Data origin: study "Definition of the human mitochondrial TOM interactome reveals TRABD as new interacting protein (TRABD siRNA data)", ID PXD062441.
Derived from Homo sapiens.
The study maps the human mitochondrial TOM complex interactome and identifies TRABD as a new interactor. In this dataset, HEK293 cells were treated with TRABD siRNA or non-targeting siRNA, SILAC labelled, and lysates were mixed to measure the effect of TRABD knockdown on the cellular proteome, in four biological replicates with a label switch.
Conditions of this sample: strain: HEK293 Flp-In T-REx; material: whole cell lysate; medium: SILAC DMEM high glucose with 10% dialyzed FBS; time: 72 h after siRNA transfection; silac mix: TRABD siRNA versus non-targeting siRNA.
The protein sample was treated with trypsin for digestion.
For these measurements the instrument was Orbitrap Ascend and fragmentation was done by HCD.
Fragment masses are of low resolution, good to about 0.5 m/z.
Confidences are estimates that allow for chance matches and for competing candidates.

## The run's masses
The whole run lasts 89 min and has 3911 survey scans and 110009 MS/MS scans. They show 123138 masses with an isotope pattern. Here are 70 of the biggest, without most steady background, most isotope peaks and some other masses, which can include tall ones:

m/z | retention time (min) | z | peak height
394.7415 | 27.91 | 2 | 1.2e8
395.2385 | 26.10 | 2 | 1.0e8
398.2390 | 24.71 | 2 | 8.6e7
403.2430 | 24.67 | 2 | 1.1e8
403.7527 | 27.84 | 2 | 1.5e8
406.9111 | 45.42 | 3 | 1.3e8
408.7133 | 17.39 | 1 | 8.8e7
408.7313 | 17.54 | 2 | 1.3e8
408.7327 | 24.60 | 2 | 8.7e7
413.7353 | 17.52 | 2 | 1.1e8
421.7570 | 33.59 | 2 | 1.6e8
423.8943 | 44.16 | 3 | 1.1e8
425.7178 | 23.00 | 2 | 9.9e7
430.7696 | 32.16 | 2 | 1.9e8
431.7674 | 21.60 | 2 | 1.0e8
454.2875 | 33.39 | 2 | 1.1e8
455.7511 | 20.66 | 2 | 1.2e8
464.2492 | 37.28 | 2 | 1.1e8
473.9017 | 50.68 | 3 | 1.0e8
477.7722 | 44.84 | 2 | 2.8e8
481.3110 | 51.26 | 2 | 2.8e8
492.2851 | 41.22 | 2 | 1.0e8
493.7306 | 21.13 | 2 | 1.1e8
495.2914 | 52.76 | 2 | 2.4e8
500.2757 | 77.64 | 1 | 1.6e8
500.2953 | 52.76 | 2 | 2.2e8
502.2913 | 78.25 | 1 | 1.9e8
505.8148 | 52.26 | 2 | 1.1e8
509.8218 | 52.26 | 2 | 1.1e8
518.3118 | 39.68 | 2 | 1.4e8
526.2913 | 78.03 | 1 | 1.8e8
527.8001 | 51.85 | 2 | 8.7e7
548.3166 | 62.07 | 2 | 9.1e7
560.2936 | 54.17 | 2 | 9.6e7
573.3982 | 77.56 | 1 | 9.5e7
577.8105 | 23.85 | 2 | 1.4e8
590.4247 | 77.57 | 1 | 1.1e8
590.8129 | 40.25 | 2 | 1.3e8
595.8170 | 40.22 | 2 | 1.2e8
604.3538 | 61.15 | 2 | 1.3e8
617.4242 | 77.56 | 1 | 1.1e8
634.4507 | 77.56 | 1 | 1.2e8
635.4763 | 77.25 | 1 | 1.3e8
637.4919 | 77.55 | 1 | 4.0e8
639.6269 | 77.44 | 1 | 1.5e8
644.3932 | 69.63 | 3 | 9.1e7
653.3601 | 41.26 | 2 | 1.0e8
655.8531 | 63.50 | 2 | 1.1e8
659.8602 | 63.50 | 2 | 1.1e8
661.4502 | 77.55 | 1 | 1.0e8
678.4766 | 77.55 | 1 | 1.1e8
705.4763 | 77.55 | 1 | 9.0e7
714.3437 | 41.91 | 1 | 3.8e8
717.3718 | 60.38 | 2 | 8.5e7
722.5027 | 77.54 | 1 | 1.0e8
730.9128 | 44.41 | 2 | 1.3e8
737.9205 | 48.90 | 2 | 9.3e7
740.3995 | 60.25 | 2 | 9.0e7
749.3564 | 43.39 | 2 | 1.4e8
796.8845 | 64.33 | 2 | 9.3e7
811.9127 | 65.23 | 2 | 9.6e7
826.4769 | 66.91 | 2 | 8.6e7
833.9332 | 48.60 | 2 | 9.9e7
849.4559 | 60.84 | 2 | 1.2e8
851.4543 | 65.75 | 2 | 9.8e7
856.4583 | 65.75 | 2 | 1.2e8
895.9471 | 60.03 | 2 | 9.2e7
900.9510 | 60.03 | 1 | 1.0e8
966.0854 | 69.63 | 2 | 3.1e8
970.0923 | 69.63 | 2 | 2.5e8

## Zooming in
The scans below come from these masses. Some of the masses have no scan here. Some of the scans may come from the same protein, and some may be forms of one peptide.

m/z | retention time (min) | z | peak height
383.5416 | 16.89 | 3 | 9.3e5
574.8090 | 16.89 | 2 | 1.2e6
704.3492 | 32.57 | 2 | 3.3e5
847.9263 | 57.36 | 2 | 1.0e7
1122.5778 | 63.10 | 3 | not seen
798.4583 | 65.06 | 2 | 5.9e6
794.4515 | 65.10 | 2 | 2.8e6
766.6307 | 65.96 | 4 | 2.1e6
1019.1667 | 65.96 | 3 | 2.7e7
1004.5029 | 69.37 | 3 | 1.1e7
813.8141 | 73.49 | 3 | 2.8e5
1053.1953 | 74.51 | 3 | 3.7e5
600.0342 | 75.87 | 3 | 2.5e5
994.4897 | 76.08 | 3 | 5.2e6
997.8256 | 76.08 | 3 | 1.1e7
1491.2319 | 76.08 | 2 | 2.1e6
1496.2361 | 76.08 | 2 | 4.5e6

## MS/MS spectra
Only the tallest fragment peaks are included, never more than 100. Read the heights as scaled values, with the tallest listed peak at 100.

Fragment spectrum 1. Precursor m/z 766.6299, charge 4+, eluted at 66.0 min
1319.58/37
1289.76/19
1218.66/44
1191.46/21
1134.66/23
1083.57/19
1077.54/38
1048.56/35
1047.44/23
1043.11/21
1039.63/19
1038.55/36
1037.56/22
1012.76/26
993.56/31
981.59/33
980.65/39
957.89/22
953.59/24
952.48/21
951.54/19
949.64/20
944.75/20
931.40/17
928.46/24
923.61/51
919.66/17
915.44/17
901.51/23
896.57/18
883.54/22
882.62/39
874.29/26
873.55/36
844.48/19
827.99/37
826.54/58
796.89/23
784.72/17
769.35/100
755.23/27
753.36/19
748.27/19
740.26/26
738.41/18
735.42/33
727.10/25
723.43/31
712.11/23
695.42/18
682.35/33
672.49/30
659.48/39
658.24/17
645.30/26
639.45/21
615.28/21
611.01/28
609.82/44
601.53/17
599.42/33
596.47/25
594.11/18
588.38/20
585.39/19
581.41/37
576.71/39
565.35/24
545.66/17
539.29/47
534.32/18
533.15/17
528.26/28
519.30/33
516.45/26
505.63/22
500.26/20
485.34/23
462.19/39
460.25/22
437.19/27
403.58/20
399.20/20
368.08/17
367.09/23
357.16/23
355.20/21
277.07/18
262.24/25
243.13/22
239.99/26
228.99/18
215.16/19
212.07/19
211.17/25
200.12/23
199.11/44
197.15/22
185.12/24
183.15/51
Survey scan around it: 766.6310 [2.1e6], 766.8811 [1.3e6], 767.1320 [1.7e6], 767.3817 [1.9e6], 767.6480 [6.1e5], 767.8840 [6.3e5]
Identified fragments:
- y6, 565.35
- y8, 769.35
- y9, 826.54
- y10, 923.61
- y11, 980.65
- y12, 1077.54
- y13, 1134.66
- y16, 1319.58
- b2, 243.13
- b4, 500.26
- b5, 599.42
- b9, 1083.57
- b16++, 901.51
- y7-NH3, 695.42
- b5-H2O, 581.41
- b8-H2O, 952.48
- b8-NH3, 953.59
- a2, 215.16
Likeliest peptide: ELEQVC(+57.02)NPIISGLYQGAGGPGPGGFGAQGPK(+8.01) (prob. 99%)

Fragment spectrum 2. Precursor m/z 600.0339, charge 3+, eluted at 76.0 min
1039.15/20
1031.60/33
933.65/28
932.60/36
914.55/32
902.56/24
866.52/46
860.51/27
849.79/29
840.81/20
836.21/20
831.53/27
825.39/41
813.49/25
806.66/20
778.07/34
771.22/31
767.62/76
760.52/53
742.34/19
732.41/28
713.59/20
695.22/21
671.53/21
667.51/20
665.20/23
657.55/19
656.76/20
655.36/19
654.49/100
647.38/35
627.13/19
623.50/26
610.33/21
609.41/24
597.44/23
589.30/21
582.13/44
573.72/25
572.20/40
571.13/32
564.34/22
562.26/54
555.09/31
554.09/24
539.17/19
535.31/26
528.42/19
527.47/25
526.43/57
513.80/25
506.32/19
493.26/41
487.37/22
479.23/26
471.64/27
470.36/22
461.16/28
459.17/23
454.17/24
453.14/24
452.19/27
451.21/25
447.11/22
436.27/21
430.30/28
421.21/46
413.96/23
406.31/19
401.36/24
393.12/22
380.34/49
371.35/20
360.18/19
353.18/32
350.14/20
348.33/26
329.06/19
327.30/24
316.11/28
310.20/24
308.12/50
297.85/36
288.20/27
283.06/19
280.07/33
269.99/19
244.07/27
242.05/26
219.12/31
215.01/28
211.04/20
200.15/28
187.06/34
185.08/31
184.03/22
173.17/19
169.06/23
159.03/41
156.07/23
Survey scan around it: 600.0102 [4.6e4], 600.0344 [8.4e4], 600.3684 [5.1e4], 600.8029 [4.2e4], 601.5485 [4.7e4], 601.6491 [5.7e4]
Identified fragments:
- y1, 185.08
- y4, 526.43
- y5, 654.49
- y6, 767.62
- y7, 866.52
- b4, 380.34
- b7, 647.38
- b8, 760.52
- b10, 932.60
- b11, 1031.60
- b9 or y16++, 831.53
- y4 13C, 527.47
- y5 13C, 655.36
Likeliest peptide: K(+8.01)GSVPLGLATVLQDLLR(+10.01) (prob. 99%)

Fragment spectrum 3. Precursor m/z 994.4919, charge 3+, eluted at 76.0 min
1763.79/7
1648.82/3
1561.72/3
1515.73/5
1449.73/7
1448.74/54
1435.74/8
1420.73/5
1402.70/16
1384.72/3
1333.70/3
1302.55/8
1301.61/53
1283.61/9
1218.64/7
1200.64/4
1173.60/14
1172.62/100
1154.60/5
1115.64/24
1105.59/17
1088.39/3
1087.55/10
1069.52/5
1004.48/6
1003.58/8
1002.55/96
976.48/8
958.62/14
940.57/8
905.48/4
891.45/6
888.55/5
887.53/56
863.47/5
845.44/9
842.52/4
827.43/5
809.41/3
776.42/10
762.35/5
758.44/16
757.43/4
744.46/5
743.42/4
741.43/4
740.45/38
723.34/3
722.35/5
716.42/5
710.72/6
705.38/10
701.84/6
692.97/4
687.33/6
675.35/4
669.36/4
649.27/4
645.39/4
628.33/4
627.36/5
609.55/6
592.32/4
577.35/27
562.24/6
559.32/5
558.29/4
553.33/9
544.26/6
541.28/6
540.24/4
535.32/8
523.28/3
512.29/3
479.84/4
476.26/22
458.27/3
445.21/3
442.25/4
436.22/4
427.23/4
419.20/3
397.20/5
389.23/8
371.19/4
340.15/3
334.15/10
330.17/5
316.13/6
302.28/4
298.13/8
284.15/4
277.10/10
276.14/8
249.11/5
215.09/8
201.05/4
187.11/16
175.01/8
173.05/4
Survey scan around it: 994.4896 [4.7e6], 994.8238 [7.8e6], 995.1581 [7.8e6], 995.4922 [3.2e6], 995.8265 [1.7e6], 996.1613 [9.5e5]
Identified fragments:
- y1, 175.01
- y2, 276.14
- y6, 740.45
- y7, 887.53
- y8, 1002.55
- y9, 1115.64
- y9++, 558.29
- y10, 1172.62
- y11, 1301.61
- y12, 1448.74
- y14, 1648.82
- y15, 1763.79
- b2, 215.09
- b3, 302.28
- b7, 705.38
- b8, 776.42
- b9, 863.47
- b10, 976.48
- b11, 1105.59
- b11++, 553.33
- b12, 1218.64
- b13, 1333.70
- b14, 1420.73
- b17++, 905.48
- y10-H2O, 1154.60
- y11-H2O, 1283.61
- b3-H2O, 284.15
- b7-H2O, 687.33
- b9-H2O, 845.44
- b10-H2O, 958.62
- b11-H2O, 1087.55
- b12-H2O, 1200.64
- b14-H2O, 1402.70
- b14-H2O++, 701.84
- a2, 187.11
- b5 or y4, 476.26
- y5 or b6, 577.35
- b8-H2O or b15-H2O++, 758.44
- y6 13C, 741.43
- y7 13C, 888.55
- b11-H2O 13C, 1088.39
- y10 13C, 1173.60
- y11 13C, 1302.55
- y12 13C, 1449.73
Likeliest peptide: TLSSSTQASLEIDSLFEGIDFYTSITR (prob. 99%)

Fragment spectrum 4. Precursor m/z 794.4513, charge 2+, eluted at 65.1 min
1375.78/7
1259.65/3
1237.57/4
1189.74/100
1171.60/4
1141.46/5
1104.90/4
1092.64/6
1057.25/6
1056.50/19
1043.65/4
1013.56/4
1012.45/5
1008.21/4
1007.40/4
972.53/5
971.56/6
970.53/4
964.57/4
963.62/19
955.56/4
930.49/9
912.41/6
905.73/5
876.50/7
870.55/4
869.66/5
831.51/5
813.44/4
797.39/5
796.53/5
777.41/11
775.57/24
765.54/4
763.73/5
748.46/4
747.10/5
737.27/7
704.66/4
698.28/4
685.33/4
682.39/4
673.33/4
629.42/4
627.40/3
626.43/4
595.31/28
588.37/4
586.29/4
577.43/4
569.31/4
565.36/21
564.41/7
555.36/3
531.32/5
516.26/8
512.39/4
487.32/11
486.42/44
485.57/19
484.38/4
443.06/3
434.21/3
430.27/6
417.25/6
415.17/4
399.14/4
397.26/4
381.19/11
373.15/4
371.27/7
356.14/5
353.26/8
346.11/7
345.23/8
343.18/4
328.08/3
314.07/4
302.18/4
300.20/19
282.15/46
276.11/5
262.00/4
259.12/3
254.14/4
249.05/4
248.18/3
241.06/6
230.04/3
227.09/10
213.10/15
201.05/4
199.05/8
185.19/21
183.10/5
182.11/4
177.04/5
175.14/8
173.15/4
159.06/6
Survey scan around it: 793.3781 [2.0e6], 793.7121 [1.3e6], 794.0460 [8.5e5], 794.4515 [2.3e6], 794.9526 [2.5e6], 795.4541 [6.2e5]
Identified fragments:
- y4, 430.27
- y5, 531.32
- y7, 775.57
- y8, 876.50
- y9, 963.62
- y10, 1092.64
- y11, 1189.74
- y11++, 595.31
- y13, 1375.78
- b2, 213.10
- b3, 300.20
- b8, 813.44
- y11-H2O, 1171.60
- b3-H2O, 282.15
- b4-H2O, 381.19
- a2, 185.19
- a4, 371.27
- y9 13C, 964.57
Likeliest peptide: VLSVPESTPFTAVLK (prob. 99%)

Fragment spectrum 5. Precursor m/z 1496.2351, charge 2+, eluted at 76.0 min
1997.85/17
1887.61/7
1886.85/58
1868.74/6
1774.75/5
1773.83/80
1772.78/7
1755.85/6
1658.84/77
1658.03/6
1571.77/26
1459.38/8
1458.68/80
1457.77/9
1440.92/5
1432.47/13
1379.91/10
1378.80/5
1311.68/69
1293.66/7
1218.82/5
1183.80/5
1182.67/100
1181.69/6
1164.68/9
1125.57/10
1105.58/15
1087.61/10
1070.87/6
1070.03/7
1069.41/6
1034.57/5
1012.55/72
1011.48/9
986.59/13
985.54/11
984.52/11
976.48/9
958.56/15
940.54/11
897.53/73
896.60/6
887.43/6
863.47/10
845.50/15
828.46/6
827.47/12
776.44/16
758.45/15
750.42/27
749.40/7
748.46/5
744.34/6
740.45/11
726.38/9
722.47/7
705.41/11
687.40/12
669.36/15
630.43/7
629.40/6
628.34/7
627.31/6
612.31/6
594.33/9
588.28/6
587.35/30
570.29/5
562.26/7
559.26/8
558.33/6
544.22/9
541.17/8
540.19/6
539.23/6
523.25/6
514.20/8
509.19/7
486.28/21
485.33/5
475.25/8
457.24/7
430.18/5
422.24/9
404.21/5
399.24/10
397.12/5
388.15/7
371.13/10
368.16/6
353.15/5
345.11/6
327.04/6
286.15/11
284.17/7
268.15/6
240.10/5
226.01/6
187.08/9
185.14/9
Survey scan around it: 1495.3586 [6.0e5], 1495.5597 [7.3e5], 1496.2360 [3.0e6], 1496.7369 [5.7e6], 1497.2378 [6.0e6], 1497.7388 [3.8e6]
Compared with scan 3, the neutral mass is about 10.00 Da heavier. Recurring here: that scan's b7, b8, b9, b10 and b11. Shifted by that mass: that scan's y1 to 185.14, y2 to 286.15, y6 to 750.42, y7 to 897.53, y8 to 1012.55.
Identified fragments:
- y1, 185.14
- y2, 286.15
- y3, 399.24
- y4, 486.28
- y5, 587.35
- y6, 750.42
- y7, 897.53
- y8, 1012.55
- y9, 1125.57
- y10, 1182.67
- y11, 1311.68
- y12, 1458.68
- y13, 1571.77
- y14, 1658.84
- y15, 1773.83
- y15++, 887.43
- y16, 1886.85
- b7, 705.41
- b8, 776.44
- b9, 863.47
- b10, 976.48
- b11, 1105.58
- y2-H2O, 268.15
- y5-NH3, 570.29
- y10-H2O, 1164.68
- y11-H2O, 1293.66
- y15-H2O, 1755.85
- b3-H2O, 284.17
- b4-H2O, 371.13
- b6-H2O, 559.26
- b7-H2O, 687.40
- b8-H2O, 758.45
- b9-H2O, 845.50
- b10-H2O, 958.56
- b11-H2O, 1087.61
- a2, 187.08
- a8, 748.46
- y5 13C, 588.28
- y10 13C, 1183.80
- y15 13C, 1774.75
Likeliest peptide: TLSSSTQASLEIDSLFEGIDFYTSITR(+10.01) (prob. 99%)

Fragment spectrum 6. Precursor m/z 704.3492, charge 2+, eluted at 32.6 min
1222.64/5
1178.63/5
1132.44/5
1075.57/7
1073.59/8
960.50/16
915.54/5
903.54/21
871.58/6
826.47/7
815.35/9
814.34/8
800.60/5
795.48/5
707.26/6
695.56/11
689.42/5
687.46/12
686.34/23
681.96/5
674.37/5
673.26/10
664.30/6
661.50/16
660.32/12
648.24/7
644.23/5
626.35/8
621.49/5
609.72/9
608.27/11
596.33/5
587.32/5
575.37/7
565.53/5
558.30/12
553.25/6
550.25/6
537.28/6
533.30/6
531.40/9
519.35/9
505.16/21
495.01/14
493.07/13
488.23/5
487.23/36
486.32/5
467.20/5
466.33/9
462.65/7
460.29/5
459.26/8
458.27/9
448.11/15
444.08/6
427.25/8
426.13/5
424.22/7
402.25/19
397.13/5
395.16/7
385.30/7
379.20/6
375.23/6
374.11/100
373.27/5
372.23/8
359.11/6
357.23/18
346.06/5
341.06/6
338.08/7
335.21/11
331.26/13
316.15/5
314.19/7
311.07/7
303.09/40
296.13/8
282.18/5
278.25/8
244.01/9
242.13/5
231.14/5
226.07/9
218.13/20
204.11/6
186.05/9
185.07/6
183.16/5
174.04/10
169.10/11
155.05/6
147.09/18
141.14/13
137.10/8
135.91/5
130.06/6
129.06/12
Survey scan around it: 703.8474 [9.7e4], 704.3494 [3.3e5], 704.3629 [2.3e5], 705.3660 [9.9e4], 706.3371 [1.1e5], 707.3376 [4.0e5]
Identified fragments:
- y1, 147.09
- y2, 278.25
- y5, 608.27
- y6, 707.26
- y8, 903.54
- y10, 1075.57
- y11, 1222.64
- b1, 186.05
- b4, 505.16
- b7, 800.60
- y1-H2O, 129.06
- y6-H2O, 689.42
- b2-NH3, 316.15
- b3-H2O, 372.23
- b4-H2O, 487.23
- precursor-H2O++, 695.56
Likeliest peptide: (+57.02)-KFGDPVVQSDMK (prob. 70%)

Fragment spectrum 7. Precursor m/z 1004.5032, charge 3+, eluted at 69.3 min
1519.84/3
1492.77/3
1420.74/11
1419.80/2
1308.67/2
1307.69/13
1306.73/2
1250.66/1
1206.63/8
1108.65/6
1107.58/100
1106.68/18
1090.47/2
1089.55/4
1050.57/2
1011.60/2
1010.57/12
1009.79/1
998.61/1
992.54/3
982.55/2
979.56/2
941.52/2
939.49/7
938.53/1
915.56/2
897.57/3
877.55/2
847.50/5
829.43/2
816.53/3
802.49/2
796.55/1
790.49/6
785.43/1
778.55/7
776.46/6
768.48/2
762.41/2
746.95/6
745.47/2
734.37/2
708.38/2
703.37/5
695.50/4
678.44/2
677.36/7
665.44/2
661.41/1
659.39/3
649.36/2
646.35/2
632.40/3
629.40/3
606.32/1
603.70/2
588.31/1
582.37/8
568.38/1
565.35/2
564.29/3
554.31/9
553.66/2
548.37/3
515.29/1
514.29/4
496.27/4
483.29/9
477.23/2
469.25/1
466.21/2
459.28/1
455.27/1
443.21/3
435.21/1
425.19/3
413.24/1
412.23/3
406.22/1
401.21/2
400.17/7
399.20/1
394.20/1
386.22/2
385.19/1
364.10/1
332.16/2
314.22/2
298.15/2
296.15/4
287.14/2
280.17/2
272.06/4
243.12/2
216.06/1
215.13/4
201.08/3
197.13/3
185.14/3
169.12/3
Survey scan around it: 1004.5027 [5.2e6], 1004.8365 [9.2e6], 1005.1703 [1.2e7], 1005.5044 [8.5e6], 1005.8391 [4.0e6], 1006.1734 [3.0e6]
Identified fragments:
- y1, 185.14
- y3, 400.17
- y5, 629.40
- y6, 776.46
- y7, 939.49
- y12, 1420.74
- y13, 1519.84
- b2, 243.12
- b3, 314.22
- b4, 443.21
- b5, 514.29
- b6, 677.36
- b7, 790.49
- b8, 847.50
- b14, 1492.77
- b14++, 746.95
- b24++, 1306.73
- b4-H2O, 425.19
- b5-H2O, 496.27
- b6-H2O, 659.39
- a2, 215.13
- y9++ or b10++, 554.31
- b9 or y8, 1010.57
- y9 or b10, 1107.58
- y10 or b11, 1206.63
- y11 or b12, 1307.69
- y3 13C, 401.21
- b6 13C, 678.44
Likeliest peptide: EIAEAYLGYPVTNAVITVPAYFNDSQR(+10.01) (prob. 99%)

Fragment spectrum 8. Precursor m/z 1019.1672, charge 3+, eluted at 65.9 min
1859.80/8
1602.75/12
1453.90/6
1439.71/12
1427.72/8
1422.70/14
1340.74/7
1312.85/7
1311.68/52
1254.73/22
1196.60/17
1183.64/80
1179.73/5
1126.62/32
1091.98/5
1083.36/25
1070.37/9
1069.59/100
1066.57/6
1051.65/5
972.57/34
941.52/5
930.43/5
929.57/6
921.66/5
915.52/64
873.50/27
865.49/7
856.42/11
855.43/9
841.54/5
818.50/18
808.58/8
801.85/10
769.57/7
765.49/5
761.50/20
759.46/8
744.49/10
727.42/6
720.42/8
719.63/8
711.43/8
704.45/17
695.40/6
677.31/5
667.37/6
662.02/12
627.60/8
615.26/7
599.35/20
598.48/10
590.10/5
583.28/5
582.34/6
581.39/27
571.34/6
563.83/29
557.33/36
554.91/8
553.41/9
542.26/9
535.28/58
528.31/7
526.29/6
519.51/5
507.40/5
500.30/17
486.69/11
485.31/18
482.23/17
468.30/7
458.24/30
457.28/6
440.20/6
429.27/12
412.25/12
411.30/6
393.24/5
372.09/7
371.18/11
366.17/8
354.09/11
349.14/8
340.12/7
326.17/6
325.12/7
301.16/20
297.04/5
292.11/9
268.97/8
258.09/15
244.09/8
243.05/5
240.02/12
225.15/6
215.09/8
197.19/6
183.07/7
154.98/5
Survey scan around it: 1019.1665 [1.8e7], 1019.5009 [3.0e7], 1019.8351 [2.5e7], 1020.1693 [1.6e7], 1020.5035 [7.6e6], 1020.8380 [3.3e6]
Compared with scan 1, this peptide measures about 8.01 Da lighter. The peaks in common include that scan's b2 and b5. Shifted by that mass: that scan's y6 to 557.33, y8 to 761.50, y9 to 818.50, y10 to 915.52, y11 to 972.57.
Identified fragments:
- y2, 244.09
- y3, 301.16
- y4, 429.27
- y6, 557.33
- y7, 704.45
- y8, 761.50
- y9, 818.50
- y10, 915.52
- y10++, 458.24
- y11, 972.57
- y12, 1069.59
- y12++, 535.28
- y13, 1126.62
- y13++, 563.83
- y14, 1183.64
- y15, 1254.73
- y16, 1311.68
- y17, 1439.71
- y17++, 720.42
- y18, 1602.75
- y18++, 801.85
- y24++, 1091.98
- b2, 243.05
- b5, 599.35
- b6, 759.46
- b10, 1196.60
- b12, 1340.74
- b13, 1453.90
- y4-H2O, 411.30
- y4-NH3, 412.25
- y8-NH3, 744.49
- y12-H2O, 1051.65
- y17-NH3, 1422.70
- y21-H2O++, 921.66
- b2-H2O, 225.15
- b5-H2O, 581.39
- b7-H2O, 855.43
- b7-NH3, 856.42
- b9-NH3, 1066.57
- a5, 571.34
- y4++ or a2, 215.09
- b4-H2O or y5-H2O, 482.23
- y5 or b4, 500.30
- y16 13C, 1312.85
Likeliest peptide: ELEQVC(+57.02)NPIISGLYQGAGGPGPGGFGAQGPK (prob. 99%)

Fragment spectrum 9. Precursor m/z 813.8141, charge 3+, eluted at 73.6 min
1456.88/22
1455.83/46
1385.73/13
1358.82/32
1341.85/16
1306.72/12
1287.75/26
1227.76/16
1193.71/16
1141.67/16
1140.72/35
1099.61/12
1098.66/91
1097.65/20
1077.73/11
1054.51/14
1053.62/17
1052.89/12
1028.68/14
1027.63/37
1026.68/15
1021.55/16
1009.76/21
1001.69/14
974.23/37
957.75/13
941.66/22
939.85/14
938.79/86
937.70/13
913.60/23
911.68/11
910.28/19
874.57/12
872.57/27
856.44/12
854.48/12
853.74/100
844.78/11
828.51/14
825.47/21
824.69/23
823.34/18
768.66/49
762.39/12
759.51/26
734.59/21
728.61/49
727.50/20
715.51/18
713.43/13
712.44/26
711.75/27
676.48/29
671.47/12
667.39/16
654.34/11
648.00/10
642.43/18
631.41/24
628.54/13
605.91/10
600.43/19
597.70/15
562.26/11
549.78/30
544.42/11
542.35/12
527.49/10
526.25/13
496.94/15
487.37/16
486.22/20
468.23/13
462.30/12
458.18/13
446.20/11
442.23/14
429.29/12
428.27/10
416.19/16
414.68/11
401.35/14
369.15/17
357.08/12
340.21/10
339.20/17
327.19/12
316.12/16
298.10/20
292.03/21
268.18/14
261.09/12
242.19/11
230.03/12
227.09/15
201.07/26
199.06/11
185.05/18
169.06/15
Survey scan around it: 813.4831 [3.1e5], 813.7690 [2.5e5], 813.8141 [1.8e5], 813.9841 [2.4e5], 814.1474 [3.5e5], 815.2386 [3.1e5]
Identified fragments:
- y3, 369.15
- y4, 468.23
- y5, 631.41
- y6, 759.51
- y7, 872.57
- y8, 1001.69
- y9, 1098.66
- y10, 1227.76
- y12, 1385.73
- b6, 628.54
- b7, 727.50
- b8, 828.51
- b9, 941.66
- b13, 1341.85
- b13++, 671.47
- b4-NH3, 401.35
- a6, 600.43
- y1 or y3++, 185.05
- y9 13C, 1099.61
Likeliest peptide: K(+8.01)LAPPLVTLLSAEPELQYVALR(+10.01) (prob. 99%)

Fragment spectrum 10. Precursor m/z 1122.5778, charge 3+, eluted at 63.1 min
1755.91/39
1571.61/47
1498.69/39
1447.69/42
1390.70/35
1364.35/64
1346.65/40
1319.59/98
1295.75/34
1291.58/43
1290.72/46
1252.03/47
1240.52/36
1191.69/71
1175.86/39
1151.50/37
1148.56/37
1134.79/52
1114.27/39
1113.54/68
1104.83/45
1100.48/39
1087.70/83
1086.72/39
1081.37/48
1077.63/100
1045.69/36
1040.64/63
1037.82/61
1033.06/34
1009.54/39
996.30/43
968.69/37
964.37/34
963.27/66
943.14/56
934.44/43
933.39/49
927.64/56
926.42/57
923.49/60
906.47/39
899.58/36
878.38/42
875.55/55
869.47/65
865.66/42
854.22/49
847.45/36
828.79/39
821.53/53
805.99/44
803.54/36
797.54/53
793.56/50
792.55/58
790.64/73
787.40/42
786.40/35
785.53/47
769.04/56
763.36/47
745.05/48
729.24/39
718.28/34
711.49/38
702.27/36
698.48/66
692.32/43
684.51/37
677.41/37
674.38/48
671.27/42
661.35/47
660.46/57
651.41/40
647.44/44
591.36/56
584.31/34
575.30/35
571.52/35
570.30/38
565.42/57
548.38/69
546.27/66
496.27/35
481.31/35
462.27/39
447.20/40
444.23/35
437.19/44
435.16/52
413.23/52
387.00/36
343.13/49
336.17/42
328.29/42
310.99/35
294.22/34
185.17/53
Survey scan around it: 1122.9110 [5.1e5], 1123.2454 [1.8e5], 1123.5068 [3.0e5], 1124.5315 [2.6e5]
Against scan 1, the neutral mass is about 302.22 Da heavier. Shared peaks include that scan's y6, y10, y12, y13 and y16.
Identified fragments:
- y4, 437.19
- y6, 565.42
- y10, 923.49
- y12, 1077.63
- y13, 1134.79
- y14, 1191.69
- y16, 1319.59
- y16++, 660.46
- y17, 1447.69
- y18++, 805.99
- y28++, 1346.65
- b5, 674.38
- b15, 1755.91
Likeliest peptide: R(+10.01)K(+8.01)ELEQVC(+57.02)NPIISGLYQGAGGPGPGGFGAQGPK(+8.01) (prob. 99%)

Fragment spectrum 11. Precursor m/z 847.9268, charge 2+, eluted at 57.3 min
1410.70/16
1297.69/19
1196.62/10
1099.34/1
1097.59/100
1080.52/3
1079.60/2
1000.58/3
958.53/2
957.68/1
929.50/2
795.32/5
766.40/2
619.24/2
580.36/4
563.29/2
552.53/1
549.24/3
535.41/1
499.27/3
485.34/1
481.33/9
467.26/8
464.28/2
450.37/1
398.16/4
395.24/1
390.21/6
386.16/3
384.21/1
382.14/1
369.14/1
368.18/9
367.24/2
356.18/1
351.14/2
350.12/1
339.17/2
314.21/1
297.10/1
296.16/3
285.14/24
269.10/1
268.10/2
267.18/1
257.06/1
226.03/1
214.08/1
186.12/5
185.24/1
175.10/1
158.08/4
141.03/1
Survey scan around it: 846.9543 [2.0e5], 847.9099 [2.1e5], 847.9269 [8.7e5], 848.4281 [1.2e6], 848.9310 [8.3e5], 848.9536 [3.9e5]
Identified fragments:
- y1, 175.10
- y3, 390.21
- y8, 1000.58
- y9, 1097.59
- y9++, 549.24
- y10, 1196.62
- y11, 1297.69
- y12, 1410.70
- b2, 186.12
- b3, 285.14
- b4, 398.16
- b5, 499.27
- y9-NH3, 1080.52
- b3-H2O, 267.18
- b3-NH3, 268.10
- b5-H2O, 481.33
- b6-H2O, 580.36
Likeliest peptide: NAVITVPAYFNDSQR (prob. 99%)

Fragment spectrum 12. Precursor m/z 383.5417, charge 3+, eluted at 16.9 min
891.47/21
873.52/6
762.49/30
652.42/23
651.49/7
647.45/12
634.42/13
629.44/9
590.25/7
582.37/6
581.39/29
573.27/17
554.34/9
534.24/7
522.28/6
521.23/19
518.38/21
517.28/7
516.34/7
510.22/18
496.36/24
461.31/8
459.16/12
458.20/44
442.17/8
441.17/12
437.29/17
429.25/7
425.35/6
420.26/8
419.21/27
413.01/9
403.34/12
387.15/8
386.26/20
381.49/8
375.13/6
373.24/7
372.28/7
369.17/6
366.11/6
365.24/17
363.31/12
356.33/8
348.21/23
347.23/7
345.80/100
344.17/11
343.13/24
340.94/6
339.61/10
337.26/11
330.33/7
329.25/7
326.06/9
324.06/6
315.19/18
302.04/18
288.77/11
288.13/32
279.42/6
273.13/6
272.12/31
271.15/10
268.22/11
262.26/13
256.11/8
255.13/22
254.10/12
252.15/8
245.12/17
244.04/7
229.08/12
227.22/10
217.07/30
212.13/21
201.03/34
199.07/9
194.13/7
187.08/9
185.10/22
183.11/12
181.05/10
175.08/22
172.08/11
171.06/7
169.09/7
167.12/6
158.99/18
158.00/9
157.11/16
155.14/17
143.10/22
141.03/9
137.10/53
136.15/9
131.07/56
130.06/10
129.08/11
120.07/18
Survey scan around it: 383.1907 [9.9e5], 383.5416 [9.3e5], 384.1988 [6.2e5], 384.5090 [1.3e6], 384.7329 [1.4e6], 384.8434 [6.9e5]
Identified fragments:
- y1, 155.14
- y2, 212.13
- y3, 348.21
- y4, 461.31
- y5, 518.38
- y6, 647.45
- y7, 762.49
- y8, 891.47
- b2, 158.99
- y1-H2O, 137.10
- b2-H2O, 141.03
- b4-H2O, 369.17
- a2, 131.07
Likeliest peptide: SAVEDEGLK(+8.01)GK(+8.01) (prob. 99%)

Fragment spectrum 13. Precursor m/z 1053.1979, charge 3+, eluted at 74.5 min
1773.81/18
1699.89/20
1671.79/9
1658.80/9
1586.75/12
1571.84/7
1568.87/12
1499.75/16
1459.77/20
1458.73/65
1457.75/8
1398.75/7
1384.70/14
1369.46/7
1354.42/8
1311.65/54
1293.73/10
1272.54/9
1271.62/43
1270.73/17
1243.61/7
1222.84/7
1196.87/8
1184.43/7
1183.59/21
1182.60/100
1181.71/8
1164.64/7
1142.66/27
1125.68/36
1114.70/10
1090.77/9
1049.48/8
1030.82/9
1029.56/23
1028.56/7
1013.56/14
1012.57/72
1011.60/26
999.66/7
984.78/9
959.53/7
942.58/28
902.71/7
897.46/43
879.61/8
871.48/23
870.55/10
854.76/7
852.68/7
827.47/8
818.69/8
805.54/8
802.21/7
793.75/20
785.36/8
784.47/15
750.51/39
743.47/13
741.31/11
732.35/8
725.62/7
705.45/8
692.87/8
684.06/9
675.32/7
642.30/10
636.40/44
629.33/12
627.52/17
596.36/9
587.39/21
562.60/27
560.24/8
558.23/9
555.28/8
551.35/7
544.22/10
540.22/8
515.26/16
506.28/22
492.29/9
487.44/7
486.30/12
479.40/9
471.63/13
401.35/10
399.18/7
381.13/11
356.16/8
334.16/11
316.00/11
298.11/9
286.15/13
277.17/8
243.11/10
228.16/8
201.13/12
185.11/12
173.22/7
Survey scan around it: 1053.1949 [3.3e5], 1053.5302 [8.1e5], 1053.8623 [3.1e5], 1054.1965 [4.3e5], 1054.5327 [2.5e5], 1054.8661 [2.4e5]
Against scan 5, the neutral mass is about 166.12 Da heavier. The peaks in common include scan 5's y8, y9, y10, y11, y12, y13, y14 and y15. Shifted by that mass: scan 5's b7 to 871.48 (b8 here), b8 to 942.58 (b9 here), b9 to 1029.56 (b10 here), b10 to 1142.66 (b11 here), b11 to 1271.62 (b12 here).
Identified fragments:
- y1, 185.11
- y2, 286.15
- y3, 399.18
- y4, 486.30
- y5, 587.39
- y7, 897.46
- y8, 1012.57
- y9, 1125.68
- y10, 1182.60
- y11, 1311.65
- y12, 1458.73
- y13, 1571.84
- y14, 1658.80
- y15, 1773.81
- b5, 555.28
- b6, 642.30
- b7, 743.47
- b8, 871.48
- b9, 942.58
- b10, 1029.56
- b10++, 515.26
- b11, 1142.66
- b12, 1271.62
- b12++, 636.40
- b13, 1384.70
- b13++, 692.87
- b14, 1499.75
- b15, 1586.75
- b16, 1699.89
- y6-H2O, 732.35
- y10-H2O, 1164.64
- y17-H2O++, 999.66
- b10-H2O, 1011.60
- a12, 1243.61
- y6 or b14++, 750.51
- y8 13C, 1013.56
- y10 13C, 1183.59
- b12 13C, 1272.54
- y12 13C, 1459.77
Likeliest peptide: R(+10.01)TLSSSTQASLEIDSLFEGIDFYTSITR(+10.01) (prob. 99%)

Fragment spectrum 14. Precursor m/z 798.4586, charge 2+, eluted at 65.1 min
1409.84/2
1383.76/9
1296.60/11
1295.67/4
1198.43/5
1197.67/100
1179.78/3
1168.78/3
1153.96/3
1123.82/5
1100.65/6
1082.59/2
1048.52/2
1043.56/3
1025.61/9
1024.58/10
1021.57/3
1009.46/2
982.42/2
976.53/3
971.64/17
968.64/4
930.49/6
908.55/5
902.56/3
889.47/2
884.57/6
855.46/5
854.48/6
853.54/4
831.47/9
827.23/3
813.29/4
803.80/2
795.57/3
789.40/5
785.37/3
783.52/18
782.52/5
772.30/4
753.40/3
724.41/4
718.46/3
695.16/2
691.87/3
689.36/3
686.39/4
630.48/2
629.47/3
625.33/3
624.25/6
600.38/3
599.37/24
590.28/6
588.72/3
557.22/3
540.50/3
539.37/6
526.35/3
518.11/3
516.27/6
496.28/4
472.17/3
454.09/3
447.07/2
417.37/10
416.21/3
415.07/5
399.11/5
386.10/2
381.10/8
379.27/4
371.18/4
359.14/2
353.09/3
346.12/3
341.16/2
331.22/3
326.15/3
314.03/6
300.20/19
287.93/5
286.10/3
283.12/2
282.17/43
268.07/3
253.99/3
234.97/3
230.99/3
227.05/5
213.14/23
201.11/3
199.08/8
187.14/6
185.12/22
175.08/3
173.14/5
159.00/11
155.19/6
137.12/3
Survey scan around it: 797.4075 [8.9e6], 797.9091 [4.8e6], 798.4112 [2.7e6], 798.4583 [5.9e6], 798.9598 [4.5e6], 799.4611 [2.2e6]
Relative to scan 4, the neutral mass is about 8.01 Da heavier. Shared peaks include scan 4's b2 and b3. Moved by the same mass: that scan's y5 to 539.37, y7 to 783.52, y8 to 884.57, y9 to 971.64, y10 to 1100.65.
Identified fragments:
- y1, 155.19
- y5, 539.37
- y6, 686.39
- y7, 783.52
- y8, 884.57
- y9, 971.64
- y10, 1100.65
- y11, 1197.67
- y11++, 599.37
- y12, 1296.60
- y13, 1383.76
- b2, 213.14
- b3, 300.20
- b5, 496.28
- y1-H2O, 137.12
- y10-H2O, 1082.59
- b3-H2O, 282.17
- a2, 185.12
- a4, 371.18
- y5 13C, 540.50
Likeliest peptide: VLSVPESTPFTAVLK(+8.01) (prob. 99%)

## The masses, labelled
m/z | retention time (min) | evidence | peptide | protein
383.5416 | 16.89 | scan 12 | SAVEDEGLK(+8.01)GK(+8.01) | HSPA1A
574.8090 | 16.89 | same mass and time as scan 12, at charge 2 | SAVEDEGLK(+8.01)GK(+8.01) | HSPA1A
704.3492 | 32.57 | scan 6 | (+57.02)-KFGDPVVQSDMK (uncertain) | HSPA1A, if the peptide is right
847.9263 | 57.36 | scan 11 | NAVITVPAYFNDSQR | HSPA1A (or a close relative)
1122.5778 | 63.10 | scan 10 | R(+10.01)K(+8.01)ELEQVC(+57.02)NPIISGLYQGAGGPGPGGFGAQGPK(+8.01) | HSPA1A
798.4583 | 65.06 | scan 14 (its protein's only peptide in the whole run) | VLSVPESTPFTAVLK(+8.01) | UFM1 (rests on one peptide)
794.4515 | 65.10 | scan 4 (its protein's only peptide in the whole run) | VLSVPESTPFTAVLK | UFM1 (rests on one peptide)
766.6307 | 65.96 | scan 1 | ELEQVC(+57.02)NPIISGLYQGAGGPGPGGFGAQGPK(+8.01) | HSPA1A
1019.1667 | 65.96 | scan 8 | ELEQVC(+57.02)NPIISGLYQGAGGPGPGGFGAQGPK | HSPA1A
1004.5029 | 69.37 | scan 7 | EIAEAYLGYPVTNAVITVPAYFNDSQR(+10.01) | HSPA1A
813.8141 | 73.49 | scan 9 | K(+8.01)LAPPLVTLLSAEPELQYVALR(+10.01) | AP1B1
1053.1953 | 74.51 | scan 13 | R(+10.01)TLSSSTQASLEIDSLFEGIDFYTSITR(+10.01) | HSPA1A
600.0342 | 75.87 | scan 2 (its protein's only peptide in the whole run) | K(+8.01)GSVPLGLATVLQDLLR(+10.01) | CHMP7 (rests on one peptide)
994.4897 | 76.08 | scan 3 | TLSSSTQASLEIDSLFEGIDFYTSITR | HSPA1A
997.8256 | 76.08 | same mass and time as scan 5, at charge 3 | TLSSSTQASLEIDSLFEGIDFYTSITR(+10.01) | HSPA1A
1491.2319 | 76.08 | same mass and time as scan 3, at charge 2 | TLSSSTQASLEIDSLFEGIDFYTSITR | HSPA1A
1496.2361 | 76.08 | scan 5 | TLSSSTQASLEIDSLFEGIDFYTSITR(+10.01) | HSPA1A

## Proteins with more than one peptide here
- Scans 1, 3, 5, 7, 8, 10, 11, 12 and 13: 7 peptides of Heat shock 70 kDa protein 1A (HSPA1A, P0DMV8). These scans cover residues 129-155, 272-299, 551-561 and 596-628 of its 641 residues. 1 of the peptides could also come from a close relative. Scan 6 may belong here too.